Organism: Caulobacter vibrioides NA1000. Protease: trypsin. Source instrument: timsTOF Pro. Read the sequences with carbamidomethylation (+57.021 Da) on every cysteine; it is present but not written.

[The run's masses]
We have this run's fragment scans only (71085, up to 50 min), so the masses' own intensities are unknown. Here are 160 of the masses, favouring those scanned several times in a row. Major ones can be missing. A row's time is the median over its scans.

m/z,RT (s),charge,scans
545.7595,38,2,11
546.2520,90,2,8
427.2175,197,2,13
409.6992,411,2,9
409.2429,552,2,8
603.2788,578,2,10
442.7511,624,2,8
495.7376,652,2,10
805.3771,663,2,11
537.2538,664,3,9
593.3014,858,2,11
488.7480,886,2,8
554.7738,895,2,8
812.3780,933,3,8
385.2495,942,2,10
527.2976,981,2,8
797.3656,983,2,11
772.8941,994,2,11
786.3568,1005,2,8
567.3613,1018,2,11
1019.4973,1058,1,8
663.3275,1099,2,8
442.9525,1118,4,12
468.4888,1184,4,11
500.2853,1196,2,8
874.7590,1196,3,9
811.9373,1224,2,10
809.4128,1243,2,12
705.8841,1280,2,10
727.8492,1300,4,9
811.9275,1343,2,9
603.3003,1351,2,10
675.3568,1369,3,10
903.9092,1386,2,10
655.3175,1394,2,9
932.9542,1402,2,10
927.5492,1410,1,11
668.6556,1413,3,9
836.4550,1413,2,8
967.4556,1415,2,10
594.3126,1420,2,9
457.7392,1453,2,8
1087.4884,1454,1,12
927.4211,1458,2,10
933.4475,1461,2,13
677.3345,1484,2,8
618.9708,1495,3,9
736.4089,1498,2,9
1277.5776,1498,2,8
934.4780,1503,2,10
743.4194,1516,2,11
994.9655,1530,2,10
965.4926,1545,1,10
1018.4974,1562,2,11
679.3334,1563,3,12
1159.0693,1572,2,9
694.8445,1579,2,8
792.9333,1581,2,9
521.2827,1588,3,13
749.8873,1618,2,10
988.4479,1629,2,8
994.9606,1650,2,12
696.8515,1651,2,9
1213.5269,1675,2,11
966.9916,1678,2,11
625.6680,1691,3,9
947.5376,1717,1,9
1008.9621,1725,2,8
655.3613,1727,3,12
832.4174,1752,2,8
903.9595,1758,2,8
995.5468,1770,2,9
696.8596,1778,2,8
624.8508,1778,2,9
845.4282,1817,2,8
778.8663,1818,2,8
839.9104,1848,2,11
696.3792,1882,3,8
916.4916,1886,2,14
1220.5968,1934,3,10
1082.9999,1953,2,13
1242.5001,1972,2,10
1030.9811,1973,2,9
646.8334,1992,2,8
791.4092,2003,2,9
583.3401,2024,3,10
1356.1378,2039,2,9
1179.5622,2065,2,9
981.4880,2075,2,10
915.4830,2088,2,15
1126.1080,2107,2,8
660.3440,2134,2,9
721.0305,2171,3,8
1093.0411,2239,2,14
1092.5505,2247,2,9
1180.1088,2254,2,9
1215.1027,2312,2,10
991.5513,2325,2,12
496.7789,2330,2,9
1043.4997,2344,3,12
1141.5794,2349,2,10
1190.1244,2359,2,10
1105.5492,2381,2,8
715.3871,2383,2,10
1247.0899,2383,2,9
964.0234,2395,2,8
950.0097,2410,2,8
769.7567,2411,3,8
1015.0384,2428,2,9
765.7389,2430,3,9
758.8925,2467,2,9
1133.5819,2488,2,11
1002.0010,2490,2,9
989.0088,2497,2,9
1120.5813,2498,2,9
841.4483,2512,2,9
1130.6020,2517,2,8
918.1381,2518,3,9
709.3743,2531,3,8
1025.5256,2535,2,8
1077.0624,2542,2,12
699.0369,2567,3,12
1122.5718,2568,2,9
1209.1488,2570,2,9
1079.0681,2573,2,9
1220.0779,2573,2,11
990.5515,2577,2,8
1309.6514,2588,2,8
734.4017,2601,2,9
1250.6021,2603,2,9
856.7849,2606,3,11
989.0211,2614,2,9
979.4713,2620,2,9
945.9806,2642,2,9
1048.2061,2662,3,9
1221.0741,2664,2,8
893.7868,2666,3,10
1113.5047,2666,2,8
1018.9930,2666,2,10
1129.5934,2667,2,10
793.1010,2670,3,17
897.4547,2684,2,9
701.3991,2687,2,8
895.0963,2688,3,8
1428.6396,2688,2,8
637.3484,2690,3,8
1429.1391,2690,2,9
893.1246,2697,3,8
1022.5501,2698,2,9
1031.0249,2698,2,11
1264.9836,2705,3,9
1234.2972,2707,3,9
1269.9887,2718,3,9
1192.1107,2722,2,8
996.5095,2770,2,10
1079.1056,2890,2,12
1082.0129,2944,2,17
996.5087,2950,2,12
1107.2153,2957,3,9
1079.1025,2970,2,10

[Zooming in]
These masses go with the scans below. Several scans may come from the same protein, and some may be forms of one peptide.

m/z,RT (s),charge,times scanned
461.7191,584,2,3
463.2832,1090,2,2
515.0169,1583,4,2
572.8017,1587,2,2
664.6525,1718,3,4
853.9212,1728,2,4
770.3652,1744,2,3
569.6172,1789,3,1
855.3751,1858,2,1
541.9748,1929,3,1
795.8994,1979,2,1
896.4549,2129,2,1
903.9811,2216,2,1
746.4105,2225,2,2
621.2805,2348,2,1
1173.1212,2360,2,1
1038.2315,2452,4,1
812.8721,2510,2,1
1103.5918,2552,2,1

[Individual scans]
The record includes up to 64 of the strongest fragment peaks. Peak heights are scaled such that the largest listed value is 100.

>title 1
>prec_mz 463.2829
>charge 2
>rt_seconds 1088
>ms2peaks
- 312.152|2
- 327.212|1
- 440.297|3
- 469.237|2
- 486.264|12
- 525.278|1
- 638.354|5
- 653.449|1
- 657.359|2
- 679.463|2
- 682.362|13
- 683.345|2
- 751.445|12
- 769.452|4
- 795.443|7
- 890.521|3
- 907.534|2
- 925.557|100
Best hit: LLGRPVDR [90%]
Protein: HAD superfamily sugar phosphatase (CCNA_00742, A0A0H3C7P2)
Ion assignments: LGR internal (327.212), b4 (440.297), y4-NH3 (469.237), y4 (486.264), y6-NH3 (682.362), b7 (751.445), y7-NH3 (795.443), parent (925.557)

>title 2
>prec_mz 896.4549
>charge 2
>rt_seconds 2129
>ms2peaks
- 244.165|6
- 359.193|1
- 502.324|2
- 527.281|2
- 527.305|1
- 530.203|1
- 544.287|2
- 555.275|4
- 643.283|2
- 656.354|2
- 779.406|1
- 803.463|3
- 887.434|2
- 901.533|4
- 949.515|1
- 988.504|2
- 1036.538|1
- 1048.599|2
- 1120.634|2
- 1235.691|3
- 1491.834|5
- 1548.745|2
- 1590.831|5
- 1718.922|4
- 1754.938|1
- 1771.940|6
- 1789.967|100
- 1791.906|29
Best hit: SNPACLISAVTYRDPK [90%]
Protein: Glyoxalase family protein (CCNA_01338, A0A0H3C7N5)
Ion assignments: y2 (244.165), y3 (359.193), b5 (530.203), b6 (643.283), y6 (779.406), y8 (949.515), y9 (1036.538), b14 (1548.745), y14 (1590.831), parent (1791.906)

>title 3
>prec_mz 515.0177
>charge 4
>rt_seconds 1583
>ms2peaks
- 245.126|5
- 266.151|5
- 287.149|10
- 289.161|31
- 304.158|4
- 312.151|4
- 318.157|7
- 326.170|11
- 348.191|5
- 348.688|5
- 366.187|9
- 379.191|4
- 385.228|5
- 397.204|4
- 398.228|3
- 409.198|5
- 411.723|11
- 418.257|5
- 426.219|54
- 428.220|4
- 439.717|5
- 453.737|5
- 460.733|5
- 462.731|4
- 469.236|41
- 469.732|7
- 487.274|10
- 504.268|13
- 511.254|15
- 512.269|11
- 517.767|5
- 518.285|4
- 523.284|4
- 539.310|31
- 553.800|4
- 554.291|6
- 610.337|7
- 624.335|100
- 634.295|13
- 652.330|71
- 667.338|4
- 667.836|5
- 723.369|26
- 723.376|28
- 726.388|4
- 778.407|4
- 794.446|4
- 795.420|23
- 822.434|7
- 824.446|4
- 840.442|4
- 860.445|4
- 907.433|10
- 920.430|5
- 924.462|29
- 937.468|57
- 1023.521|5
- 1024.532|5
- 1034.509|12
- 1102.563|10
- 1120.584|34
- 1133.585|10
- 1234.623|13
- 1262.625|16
Best hit: FRPNHAVDPVEANALHGGR [99%]
Protein: CLC voltage-gated chloride channel (CCNA_02638, A0A0H3CCM1)
Ion assignments: b2-NH3 (287.149), y3 (289.161), b5-NH3^2 (318.157), PVE internal (326.170), y4-NH3 (409.198), b7^2 (411.723), y4 (426.219), y9-H2O^2 (453.737), y9^2 (462.731), b8^2 (469.236), y10^2 (512.269), b9^2 (517.767), y5 (539.310), y6 (610.337), a5 (624.335), PNHAVD internal (634.295), b5 (652.330), b12^2 (667.338), y13^2 (667.836), b6 (723.369), y8-NH3 (778.407), y8 (795.420), b7 (822.434), y9-NH3 (907.433), b8-NH3 (920.430), y9 (924.462), b8 (937.468), y10 (1023.521), y10 iso1 (1024.532), b9 (1034.509), y11-H2O (1102.563), y11 (1120.584), b10 (1133.585), a11 (1234.623), b11 (1262.625)

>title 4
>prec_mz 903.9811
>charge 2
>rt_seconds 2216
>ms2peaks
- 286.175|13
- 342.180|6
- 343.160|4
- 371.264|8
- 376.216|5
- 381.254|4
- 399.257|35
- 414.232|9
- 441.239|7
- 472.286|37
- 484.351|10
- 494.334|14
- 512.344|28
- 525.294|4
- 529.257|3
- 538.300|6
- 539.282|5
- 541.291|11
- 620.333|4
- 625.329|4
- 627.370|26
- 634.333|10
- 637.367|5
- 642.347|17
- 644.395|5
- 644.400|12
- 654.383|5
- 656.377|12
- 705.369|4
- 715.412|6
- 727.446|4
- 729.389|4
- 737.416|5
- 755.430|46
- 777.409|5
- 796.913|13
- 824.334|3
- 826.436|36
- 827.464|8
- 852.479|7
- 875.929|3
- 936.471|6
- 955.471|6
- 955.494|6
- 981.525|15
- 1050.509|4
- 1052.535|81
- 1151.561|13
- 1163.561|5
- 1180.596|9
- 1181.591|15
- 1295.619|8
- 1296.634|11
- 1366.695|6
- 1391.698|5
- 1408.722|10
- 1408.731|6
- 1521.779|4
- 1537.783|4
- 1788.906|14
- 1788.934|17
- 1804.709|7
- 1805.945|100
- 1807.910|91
Best hit: TLALLDQPEPQEPTVR [99%]
Protein: Anti-sigma factor, ChrR-family (chrR, A0A0H3C6C8)
Ion assignments: b3 (286.175), a4 (371.264), b4-H2O (381.254), b4 (399.257), y4 (472.286), a5 (484.351), b5-H2O (494.334), b5 (512.344), b6 (627.370), y6 (729.389), b7-H2O (737.416), b7 (755.430), y14^2 (796.913), y7 (826.436), b8 (852.479), y8 (955.494), b9 (981.525), y9 (1052.535), y10-NH3 (1163.561), y10 (1180.596), y11 (1295.619), y12-NH3 (1391.698), y12 (1408.722), y13 (1521.779)

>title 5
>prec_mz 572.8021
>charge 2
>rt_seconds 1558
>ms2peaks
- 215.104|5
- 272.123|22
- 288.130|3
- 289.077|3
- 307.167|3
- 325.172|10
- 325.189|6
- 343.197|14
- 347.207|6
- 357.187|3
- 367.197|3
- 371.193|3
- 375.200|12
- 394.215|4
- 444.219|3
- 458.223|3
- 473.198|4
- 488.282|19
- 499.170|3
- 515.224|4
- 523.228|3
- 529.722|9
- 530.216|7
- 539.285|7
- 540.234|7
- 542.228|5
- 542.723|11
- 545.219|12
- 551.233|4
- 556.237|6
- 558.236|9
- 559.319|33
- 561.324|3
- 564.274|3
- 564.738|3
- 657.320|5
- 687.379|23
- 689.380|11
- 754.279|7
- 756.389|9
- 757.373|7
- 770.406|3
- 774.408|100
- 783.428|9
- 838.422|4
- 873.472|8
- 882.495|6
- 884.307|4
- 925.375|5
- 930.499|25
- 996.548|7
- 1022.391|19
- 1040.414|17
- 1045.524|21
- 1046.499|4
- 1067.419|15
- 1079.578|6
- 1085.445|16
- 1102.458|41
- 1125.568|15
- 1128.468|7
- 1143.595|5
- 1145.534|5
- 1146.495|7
Best hit: VDGVSQALAER [99%]
Protein: UvrABC system protein C (uvrC, Q9A4F3)
Ion assignments: b2 (215.104), b3 (272.123), a4 (343.197), y3-H2O (357.187), b4 (371.193), y3 (375.200), b5 (458.223), y4 (488.282), y5 (559.319), b7 (657.320), y6 (687.379), y7-H2O (756.389), y7-NH3 (757.373), b8 (770.406), y7 (774.408), y8 (873.472), y9 (930.499), y10 (1045.524)

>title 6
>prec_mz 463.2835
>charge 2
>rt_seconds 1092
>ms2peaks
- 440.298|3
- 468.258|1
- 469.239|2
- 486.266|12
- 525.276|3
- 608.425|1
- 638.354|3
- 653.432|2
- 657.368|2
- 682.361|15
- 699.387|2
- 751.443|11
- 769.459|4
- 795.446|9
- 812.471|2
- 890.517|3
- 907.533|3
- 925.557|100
The same precursor as scan 1 and at about the same time. Recurring here: that scan's b4, b7 and y4.
Best hit: LLGRPVDR [99%]
Protein: HAD superfamily sugar phosphatase (CCNA_00742, A0A0H3C7P2)
Ion assignments: b4 (440.298), y4-H2O (468.258), y4-NH3 (469.239), y4 (486.266), y6-NH3 (682.361), y6 (699.387), b7 (751.443), y7-NH3 (795.446), y7 (812.471), parent (925.557)

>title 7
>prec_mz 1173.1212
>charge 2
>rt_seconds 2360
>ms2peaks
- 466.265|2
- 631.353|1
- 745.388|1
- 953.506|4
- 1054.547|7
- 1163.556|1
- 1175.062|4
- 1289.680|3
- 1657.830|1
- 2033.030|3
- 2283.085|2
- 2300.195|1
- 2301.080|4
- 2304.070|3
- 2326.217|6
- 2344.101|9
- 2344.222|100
Best hit: GVATRARDIVQETSEAVSGIER with an M+1 precursor [30%]; alternatively QAIEALSRGFLAVAAGDGSEARR [15%]
Another sequence also explains some of the peaks.
Protein: Methyl-accepting chemotaxis protein (B7Z12_09380, A0A258D7U1), if the peptide is right
Ion assignments for the first candidate: parent (2344.222)

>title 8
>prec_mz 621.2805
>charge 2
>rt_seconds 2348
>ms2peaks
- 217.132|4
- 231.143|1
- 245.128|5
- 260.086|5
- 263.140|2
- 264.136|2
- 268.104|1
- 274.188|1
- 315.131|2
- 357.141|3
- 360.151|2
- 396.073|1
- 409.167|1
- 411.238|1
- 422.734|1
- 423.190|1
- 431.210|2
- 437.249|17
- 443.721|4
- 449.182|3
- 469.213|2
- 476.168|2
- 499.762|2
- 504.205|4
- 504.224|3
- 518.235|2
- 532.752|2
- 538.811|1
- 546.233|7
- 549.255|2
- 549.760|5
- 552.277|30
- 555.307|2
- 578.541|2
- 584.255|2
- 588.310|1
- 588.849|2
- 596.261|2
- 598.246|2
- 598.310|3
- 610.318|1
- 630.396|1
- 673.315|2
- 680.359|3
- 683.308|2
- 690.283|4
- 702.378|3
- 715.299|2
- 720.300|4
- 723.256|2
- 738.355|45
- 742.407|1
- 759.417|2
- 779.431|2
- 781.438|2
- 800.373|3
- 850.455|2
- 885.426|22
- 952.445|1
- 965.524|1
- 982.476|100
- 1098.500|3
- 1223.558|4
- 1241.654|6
Best hit: SGDPFWDYVR [99%]
Protein: Pyridine nucleotide-disulfide oxidoreductase (CCNA_01598, A0A0H3C8H6)
Ion assignments: PF-CO internal (217.132), PF internal (245.128), b3 (260.086), YV internal (263.140), y2 (274.188), b4 (357.141), PFW internal (431.210), y3 (437.249), FWD internal (449.182), b5 (504.205), DPFW internal (546.233), y8^2 (549.255), y4 (552.277), b6 (690.283), y5 (738.355), y6 (885.426), y7 (982.476)

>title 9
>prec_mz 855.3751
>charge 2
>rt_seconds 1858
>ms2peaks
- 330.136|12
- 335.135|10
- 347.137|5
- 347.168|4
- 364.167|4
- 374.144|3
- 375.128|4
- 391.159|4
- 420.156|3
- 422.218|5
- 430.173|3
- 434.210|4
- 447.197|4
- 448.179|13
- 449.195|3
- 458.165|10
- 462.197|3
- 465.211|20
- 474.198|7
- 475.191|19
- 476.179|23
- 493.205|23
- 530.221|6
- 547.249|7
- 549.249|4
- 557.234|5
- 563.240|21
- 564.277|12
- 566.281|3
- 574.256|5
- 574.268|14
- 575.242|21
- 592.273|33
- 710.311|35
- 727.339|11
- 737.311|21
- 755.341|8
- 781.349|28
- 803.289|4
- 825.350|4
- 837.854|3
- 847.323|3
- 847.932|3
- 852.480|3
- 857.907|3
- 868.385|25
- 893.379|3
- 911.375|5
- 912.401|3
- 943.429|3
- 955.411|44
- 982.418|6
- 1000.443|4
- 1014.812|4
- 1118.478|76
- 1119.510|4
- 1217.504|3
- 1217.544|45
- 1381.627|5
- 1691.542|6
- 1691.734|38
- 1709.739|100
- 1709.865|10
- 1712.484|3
Best hit: TGNGYVYSSAFTDDGR [99%]
Protein: Pyridine nucleotide-disulfide oxidoreductase (CCNA_01598, A0A0H3C8H6)
Ion assignments: b4 (330.136), NGY internal (335.135), y3 (347.168), y4 (462.197), a5 (465.211), b5-H2O (475.191), b5-NH3 (476.179), b5 (493.205), y5 (563.240), a6 (564.277), b6-H2O (574.256), b6-NH3 (575.242), b6 (592.273), y6 (710.311), a7 (727.339), b7 (755.341), y7 (781.349), b8-NH3 (825.350), y8 (868.385), y9 (955.411), b10-H2O (982.418), b10 (1000.443), y10 (1118.478), y11 (1217.544), parent (1709.739)

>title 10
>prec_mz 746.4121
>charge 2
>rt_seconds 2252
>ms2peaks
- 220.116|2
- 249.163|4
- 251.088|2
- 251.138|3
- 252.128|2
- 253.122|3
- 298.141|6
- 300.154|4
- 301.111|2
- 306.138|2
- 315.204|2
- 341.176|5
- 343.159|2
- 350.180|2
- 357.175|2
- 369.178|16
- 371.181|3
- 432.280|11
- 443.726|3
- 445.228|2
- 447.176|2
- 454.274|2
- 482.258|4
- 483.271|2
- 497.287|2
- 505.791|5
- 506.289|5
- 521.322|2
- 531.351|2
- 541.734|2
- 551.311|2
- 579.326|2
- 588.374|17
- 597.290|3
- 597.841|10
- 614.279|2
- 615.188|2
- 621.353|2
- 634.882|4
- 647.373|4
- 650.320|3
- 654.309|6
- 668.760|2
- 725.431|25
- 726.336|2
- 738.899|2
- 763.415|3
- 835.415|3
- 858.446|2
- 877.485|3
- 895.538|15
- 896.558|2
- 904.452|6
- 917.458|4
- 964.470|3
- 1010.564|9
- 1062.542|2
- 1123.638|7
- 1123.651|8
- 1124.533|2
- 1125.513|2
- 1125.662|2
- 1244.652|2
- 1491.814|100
Best hit: EPAFMRATRATLK [90%]
Protein: Pyridine nucleotide-disulfide oxidoreductase (CCNA_01598, A0A0H3C8H6)
Ion assignments: b3 (298.141), y4 (432.280), y5 (588.374), y10^2 (597.841), b8 (904.452), parent (1491.814)

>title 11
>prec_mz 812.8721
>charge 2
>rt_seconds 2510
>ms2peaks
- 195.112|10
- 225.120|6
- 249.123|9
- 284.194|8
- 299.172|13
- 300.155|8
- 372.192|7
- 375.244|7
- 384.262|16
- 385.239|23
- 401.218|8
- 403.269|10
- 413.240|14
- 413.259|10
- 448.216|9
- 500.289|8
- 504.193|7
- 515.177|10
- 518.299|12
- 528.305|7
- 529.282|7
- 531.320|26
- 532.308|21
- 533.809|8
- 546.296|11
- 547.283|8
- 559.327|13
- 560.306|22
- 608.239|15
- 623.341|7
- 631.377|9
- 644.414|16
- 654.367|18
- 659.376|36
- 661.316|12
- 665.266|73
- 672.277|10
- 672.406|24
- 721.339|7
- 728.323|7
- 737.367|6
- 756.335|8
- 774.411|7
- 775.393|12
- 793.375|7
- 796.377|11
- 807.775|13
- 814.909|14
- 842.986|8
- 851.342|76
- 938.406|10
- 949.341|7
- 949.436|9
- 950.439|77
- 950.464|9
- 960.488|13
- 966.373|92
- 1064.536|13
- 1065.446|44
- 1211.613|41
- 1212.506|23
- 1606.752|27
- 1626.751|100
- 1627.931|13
Best hit: LGIEFVDWGCSGER [99%]
Protein: Pyridine nucleotide-disulfide oxidoreductase (CCNA_01598, A0A0H3C8H6)
Ion assignments: b3 (284.194), GIE internal (300.155), b4 (413.240), y4 (448.216), b5 (560.306), y5 (608.239), b6 (659.376), y6 (665.266), y13^2 (756.335), b7 (774.411), y7 (851.342), y8-NH3 (949.341), b8 (960.488), y8 (966.373), y9 (1065.446), y10 (1212.506)

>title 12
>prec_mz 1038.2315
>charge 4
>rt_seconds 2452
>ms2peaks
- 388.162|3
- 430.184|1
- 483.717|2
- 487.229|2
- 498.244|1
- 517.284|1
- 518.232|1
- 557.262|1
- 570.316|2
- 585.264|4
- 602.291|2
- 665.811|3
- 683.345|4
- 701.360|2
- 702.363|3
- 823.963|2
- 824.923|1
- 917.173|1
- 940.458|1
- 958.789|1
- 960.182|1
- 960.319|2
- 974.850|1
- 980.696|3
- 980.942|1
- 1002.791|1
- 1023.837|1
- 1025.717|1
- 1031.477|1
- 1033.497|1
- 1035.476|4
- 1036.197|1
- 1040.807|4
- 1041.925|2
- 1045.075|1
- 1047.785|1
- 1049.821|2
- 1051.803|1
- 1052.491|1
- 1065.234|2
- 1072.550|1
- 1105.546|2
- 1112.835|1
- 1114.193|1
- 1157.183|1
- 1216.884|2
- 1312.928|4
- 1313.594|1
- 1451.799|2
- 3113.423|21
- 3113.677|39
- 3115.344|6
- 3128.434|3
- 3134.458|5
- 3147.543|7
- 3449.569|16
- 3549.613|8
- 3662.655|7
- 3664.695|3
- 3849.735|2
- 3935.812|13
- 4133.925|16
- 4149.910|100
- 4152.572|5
Best hit: TLSWNVNDTNMDGALTDKPSGTSVSDLPYEQMIADHAR [60%]
Protein: Pentapeptide repeat protein (CCNA_02343, A0A0H3C8U2), if the peptide is right
Ion assignments: y4 (498.244), b5-NH3 (585.264), b5 (602.291), y11^2 (665.811), b6-H2O (683.345), b6 (701.360), y27^3 (958.789), b9 (1031.477), y9-H2O (1052.491), y11-NH3 (1313.594), y32 (3449.569), y34 (3662.655), y36 (3935.812), parent (4149.910)

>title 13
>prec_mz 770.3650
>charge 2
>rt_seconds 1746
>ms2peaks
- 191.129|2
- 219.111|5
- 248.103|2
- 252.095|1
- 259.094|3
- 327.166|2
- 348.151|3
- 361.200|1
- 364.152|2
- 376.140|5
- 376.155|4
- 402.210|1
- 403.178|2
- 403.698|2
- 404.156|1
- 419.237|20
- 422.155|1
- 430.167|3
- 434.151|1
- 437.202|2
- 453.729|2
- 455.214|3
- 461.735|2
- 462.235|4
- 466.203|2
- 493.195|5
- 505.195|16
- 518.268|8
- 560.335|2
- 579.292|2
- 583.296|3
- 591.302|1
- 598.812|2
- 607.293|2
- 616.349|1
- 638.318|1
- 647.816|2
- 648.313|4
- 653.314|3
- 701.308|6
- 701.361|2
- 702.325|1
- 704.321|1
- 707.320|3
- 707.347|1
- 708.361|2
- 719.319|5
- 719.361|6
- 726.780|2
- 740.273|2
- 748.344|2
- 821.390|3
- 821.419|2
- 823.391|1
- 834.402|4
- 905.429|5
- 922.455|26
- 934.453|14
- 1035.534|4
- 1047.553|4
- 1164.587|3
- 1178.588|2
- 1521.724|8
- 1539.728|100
Best hit: no peptide assigned

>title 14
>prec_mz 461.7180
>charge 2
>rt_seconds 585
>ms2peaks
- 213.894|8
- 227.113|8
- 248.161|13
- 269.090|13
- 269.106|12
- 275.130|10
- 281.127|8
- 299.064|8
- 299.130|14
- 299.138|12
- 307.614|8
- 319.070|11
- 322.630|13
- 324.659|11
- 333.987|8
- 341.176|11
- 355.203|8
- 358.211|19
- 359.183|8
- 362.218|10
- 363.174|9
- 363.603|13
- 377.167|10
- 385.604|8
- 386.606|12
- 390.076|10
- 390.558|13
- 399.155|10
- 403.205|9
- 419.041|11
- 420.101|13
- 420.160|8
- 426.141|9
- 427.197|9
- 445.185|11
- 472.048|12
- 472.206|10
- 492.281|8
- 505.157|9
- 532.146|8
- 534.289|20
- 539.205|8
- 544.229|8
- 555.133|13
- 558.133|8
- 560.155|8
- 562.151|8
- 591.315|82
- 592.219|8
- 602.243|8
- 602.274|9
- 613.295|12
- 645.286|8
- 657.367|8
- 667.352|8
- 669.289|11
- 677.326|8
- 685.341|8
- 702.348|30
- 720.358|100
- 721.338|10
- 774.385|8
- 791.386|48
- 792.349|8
Best hit: MAEGSAQTK [99%]
Protein: UvrABC system protein C (uvrC, Q9A4F3)
Ion assignments: y2 (248.161), y3-H2O (358.211), y5 (534.289), y6 (591.315), y7-H2O (702.348), y7 (720.358), y8 (791.386)

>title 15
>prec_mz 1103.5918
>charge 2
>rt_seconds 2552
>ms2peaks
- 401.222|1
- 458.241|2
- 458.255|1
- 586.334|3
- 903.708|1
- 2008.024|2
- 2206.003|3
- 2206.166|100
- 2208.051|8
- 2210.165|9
Best hit: VVMAGKPFGQIYDLAVAEAAR [60%]
Protein: HAD superfamily sugar phosphatase (CCNA_00742, A0A0H3C7P2), if the peptide is right
Ion assignments: b4 (401.222), b5 (458.241), b6 (586.334), y19 (2008.024), parent (2206.166)

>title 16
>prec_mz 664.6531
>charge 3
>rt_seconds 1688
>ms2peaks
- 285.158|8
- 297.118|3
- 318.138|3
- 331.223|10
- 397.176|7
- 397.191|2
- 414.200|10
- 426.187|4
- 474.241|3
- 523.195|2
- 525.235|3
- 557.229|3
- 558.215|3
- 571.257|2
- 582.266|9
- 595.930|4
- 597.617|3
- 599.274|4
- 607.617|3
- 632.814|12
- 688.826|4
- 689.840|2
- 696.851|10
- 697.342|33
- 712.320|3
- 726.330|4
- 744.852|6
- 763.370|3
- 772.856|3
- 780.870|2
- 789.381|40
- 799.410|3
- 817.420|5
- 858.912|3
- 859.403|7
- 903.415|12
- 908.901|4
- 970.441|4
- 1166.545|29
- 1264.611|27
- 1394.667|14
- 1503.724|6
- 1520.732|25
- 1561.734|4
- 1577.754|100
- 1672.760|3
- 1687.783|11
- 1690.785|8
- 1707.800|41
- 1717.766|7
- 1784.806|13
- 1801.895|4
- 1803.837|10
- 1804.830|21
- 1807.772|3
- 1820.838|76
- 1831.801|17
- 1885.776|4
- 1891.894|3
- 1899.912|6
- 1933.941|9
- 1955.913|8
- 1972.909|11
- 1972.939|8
Best hit: none found

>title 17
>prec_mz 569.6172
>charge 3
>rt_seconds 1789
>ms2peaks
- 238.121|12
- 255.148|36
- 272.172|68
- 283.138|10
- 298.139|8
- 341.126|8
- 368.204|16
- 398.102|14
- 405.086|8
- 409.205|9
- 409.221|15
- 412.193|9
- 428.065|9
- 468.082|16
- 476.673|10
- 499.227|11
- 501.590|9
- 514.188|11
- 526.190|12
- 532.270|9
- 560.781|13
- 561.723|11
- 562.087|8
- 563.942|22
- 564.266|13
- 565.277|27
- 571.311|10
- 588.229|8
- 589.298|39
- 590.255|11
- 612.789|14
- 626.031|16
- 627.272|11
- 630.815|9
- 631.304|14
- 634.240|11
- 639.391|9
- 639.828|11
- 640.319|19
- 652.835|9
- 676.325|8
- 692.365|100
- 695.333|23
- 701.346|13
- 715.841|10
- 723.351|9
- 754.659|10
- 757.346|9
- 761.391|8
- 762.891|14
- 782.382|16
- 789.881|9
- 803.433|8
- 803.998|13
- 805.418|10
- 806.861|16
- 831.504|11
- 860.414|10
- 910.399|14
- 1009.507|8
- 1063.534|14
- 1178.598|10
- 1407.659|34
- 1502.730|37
Best hit: WIETGGGEGKPSVFDK [99%]
Protein: Pentapeptide repeat protein (CCNA_02343, A0A0H3C8U2)
Ion assignments: a2 (272.172), y3 (409.205), y10^2 (532.270), y11^2 (560.781), parent-NH3^3 (563.942), y12^2 (589.298), y13-H2O^2 (630.815), y13-NH3^2 (631.304), y6 (692.365), y14-H2O^2 (695.333), b14^2 (723.351), y7-NH3 (803.433), y10 (1063.534), y14 (1407.659), y15-H2O (1502.730)

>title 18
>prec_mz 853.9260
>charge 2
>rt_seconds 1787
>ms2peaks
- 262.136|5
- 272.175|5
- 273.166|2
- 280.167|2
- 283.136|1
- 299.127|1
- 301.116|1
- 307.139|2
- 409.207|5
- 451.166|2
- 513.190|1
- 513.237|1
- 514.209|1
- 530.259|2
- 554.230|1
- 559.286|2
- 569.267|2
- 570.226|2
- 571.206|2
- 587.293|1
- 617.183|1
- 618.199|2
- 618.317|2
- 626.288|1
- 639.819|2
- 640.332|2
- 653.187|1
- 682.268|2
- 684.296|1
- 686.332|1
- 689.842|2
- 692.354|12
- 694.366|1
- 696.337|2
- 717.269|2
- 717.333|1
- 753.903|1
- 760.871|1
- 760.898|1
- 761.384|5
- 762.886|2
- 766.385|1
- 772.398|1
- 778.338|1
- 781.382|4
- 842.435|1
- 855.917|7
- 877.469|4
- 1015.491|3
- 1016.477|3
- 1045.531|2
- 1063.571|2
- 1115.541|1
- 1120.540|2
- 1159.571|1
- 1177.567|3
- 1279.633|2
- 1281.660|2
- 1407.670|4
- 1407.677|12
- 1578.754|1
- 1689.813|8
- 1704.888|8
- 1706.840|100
The same neutral mass as scan 17, in a different charge state and at about the same time. Recurring here: scan 17's y3, y6 and y14.
Best hit: WIETGGGEGKPSVFDK [99%]
Protein: Pentapeptide repeat protein (CCNA_02343, A0A0H3C8U2)
Ion assignments: y2 (262.136), a2 (272.175), y3 (409.207), b4 (530.259), a5 (559.286), b5-H2O (569.267), b5 (587.293), b6-H2O (626.288), y13^2 (639.819), y6 (692.354), y15^2 (760.871), y8 (877.469), b10 (1015.491), y10-H2O (1045.531), y12-H2O (1159.571), y12 (1177.567), y14 (1407.677), parent (1706.840)

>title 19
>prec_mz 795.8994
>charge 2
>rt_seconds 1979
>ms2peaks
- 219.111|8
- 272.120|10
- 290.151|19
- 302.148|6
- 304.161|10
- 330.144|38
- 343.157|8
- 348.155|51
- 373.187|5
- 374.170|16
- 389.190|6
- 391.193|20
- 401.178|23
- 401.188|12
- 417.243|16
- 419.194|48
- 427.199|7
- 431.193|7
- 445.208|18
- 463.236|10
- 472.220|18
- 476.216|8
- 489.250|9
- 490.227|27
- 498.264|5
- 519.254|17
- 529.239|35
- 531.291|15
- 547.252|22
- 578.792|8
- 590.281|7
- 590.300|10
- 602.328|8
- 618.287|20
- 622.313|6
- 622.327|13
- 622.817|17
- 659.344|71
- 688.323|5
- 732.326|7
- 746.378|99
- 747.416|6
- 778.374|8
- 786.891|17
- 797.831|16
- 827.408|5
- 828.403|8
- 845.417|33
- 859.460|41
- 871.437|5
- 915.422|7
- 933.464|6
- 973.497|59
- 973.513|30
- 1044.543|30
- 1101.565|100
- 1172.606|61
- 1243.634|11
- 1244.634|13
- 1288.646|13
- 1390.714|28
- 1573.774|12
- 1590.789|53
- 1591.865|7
Best hit: EAFAAGANLSGANLER [99%]
Protein: Pentapeptide repeat protein (CCNA_02343, A0A0H3C8U2)
Ion assignments: AF internal (219.111), AFA internal (290.151), y2 (304.161), b3-H2O (330.144), b3 (348.155), b4-H2O (401.178), y3 (417.243), b4 (419.194), b5-H2O (472.220), b5 (490.227), a6 (519.254), b6-H2O (529.239), y4 (531.291), b6 (547.252), y5 (602.328), b7 (618.287), y13^2 (622.327), y6 (659.344), b8 (732.326), y7 (746.378), parent-H2O^2 (786.891), b9-H2O (827.408), b9-NH3 (828.403), b9 (845.417), y8 (859.460), b10-NH3 (915.422), y9 (973.513), y10 (1044.543), y11 (1101.565), y12 (1172.606), y13 (1243.634), y13 iso1 (1244.634), y14 (1390.714), parent (1590.789)

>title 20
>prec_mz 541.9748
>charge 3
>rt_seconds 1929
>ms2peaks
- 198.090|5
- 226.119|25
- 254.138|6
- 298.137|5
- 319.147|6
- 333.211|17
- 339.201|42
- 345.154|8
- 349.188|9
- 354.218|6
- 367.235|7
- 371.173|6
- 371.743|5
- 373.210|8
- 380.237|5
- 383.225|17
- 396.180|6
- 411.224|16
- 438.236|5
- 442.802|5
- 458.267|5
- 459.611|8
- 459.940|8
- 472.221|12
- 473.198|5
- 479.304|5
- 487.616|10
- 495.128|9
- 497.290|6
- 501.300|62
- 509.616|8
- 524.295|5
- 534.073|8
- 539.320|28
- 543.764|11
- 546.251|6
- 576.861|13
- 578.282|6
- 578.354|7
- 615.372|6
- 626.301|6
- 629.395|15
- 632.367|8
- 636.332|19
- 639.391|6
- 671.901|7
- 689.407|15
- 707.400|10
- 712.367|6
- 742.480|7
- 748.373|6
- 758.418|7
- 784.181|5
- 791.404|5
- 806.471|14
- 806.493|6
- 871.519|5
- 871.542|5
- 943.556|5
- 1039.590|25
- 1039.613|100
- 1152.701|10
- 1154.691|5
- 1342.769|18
Best hit: VM[Oxidation]PQIPAELKPAVSK [99%]
Protein: Conserved membrane spanning protein (CCNA_02067, A0A0H3C841)
Ion assignments: PAE internal (298.137), y3 (333.211), PQI internal (339.201), y7^2 (371.743), IPAE internal (411.224), y13^3 (459.940), b4 (472.221), y5 (501.300), PAELK internal (539.320), y6 (629.395), y12-NH3^2 (632.367), PQIPAE internal (636.332), y13^2 (689.407), y7 (742.480), y8 (871.519), y10 (1039.613), y11 (1152.701)

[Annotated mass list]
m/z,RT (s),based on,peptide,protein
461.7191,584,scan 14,MAEGSAQTK,uvrC
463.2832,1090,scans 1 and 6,LLGRPVDR,HAD superfamily sugar phosphatase (A0A0H3C7P2)
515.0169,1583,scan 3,FRPNHAVDPVEANALHGGR,CLC voltage-gated chloride channel (A0A0H3CCM1)
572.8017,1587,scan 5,VDGVSQALAER,uvrC
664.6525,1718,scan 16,no label,-
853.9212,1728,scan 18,WIETGGGEGKPSVFDK,Pentapeptide repeat protein (A0A0H3C8U2)
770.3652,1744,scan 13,no label,-
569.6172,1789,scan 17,WIETGGGEGKPSVFDK,Pentapeptide repeat protein (A0A0H3C8U2)
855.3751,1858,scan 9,TGNGYVYSSAFTDDGR,Pyridine nucleotide-disulfide oxidoreductase (A0A0H3C8H6)
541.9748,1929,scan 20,VM[Oxidation]PQIPAELKPAVSK,Conserved membrane spanning protein (A0A0H3C841)
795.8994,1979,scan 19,EAFAAGANLSGANLER,Pentapeptide repeat protein (A0A0H3C8U2)
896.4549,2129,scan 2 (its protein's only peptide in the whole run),SNPACLISAVTYRDPK,Glyoxalase family protein (A0A0H3C7N5) (rests on one peptide)
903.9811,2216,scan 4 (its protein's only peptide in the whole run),TLALLDQPEPQEPTVR,chrR (rests on one peptide)
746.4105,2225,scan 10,EPAFMRATRATLK,Pyridine nucleotide-disulfide oxidoreductase (A0A0H3C8H6)
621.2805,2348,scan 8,SGDPFWDYVR,Pyridine nucleotide-disulfide oxidoreductase (A0A0H3C8H6)
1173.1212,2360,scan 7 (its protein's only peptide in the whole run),GVATRARDIVQETSEAVSGIER with an M+1 precursor (only a guess),"Methyl-accepting chemotaxis protein (A0A258D7U1), if the peptide is right (rests on one peptide)"
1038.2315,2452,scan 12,TLSWNVNDTNMDGALTDKPSGTSVSDLPYEQMIADHAR (uncertain),"Pentapeptide repeat protein (A0A0H3C8U2), if the peptide is right"
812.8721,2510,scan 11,LGIEFVDWGCSGER,Pyridine nucleotide-disulfide oxidoreductase (A0A0H3C8H6)
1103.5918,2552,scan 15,VVMAGKPFGQIYDLAVAEAAR (uncertain),"HAD superfamily sugar phosphatase (A0A0H3C7P2), if the peptide is right"

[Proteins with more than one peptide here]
- Scans 5 and 14: 2 peptides of UvrABC system protein C (uvrC, Q9A4F3). These scans cover residues 395-403 and 622-632 of its 640 residues.
- Scans 8, 9, 10 and 11: 4 peptides of Pyridine nucleotide-disulfide oxidoreductase (CCNA_01598, A0A0H3C8H6). These scans cover residues 66-92, 278-293 and 398-407 of its 503 residues.
- Scans 17, 18 and 19: 2 peptides of Pentapeptide repeat protein (CCNA_02343, A0A0H3C8U2). These scans cover residues 144-159 and 260-275 of its 419 residues. Scan 12 may belong here too.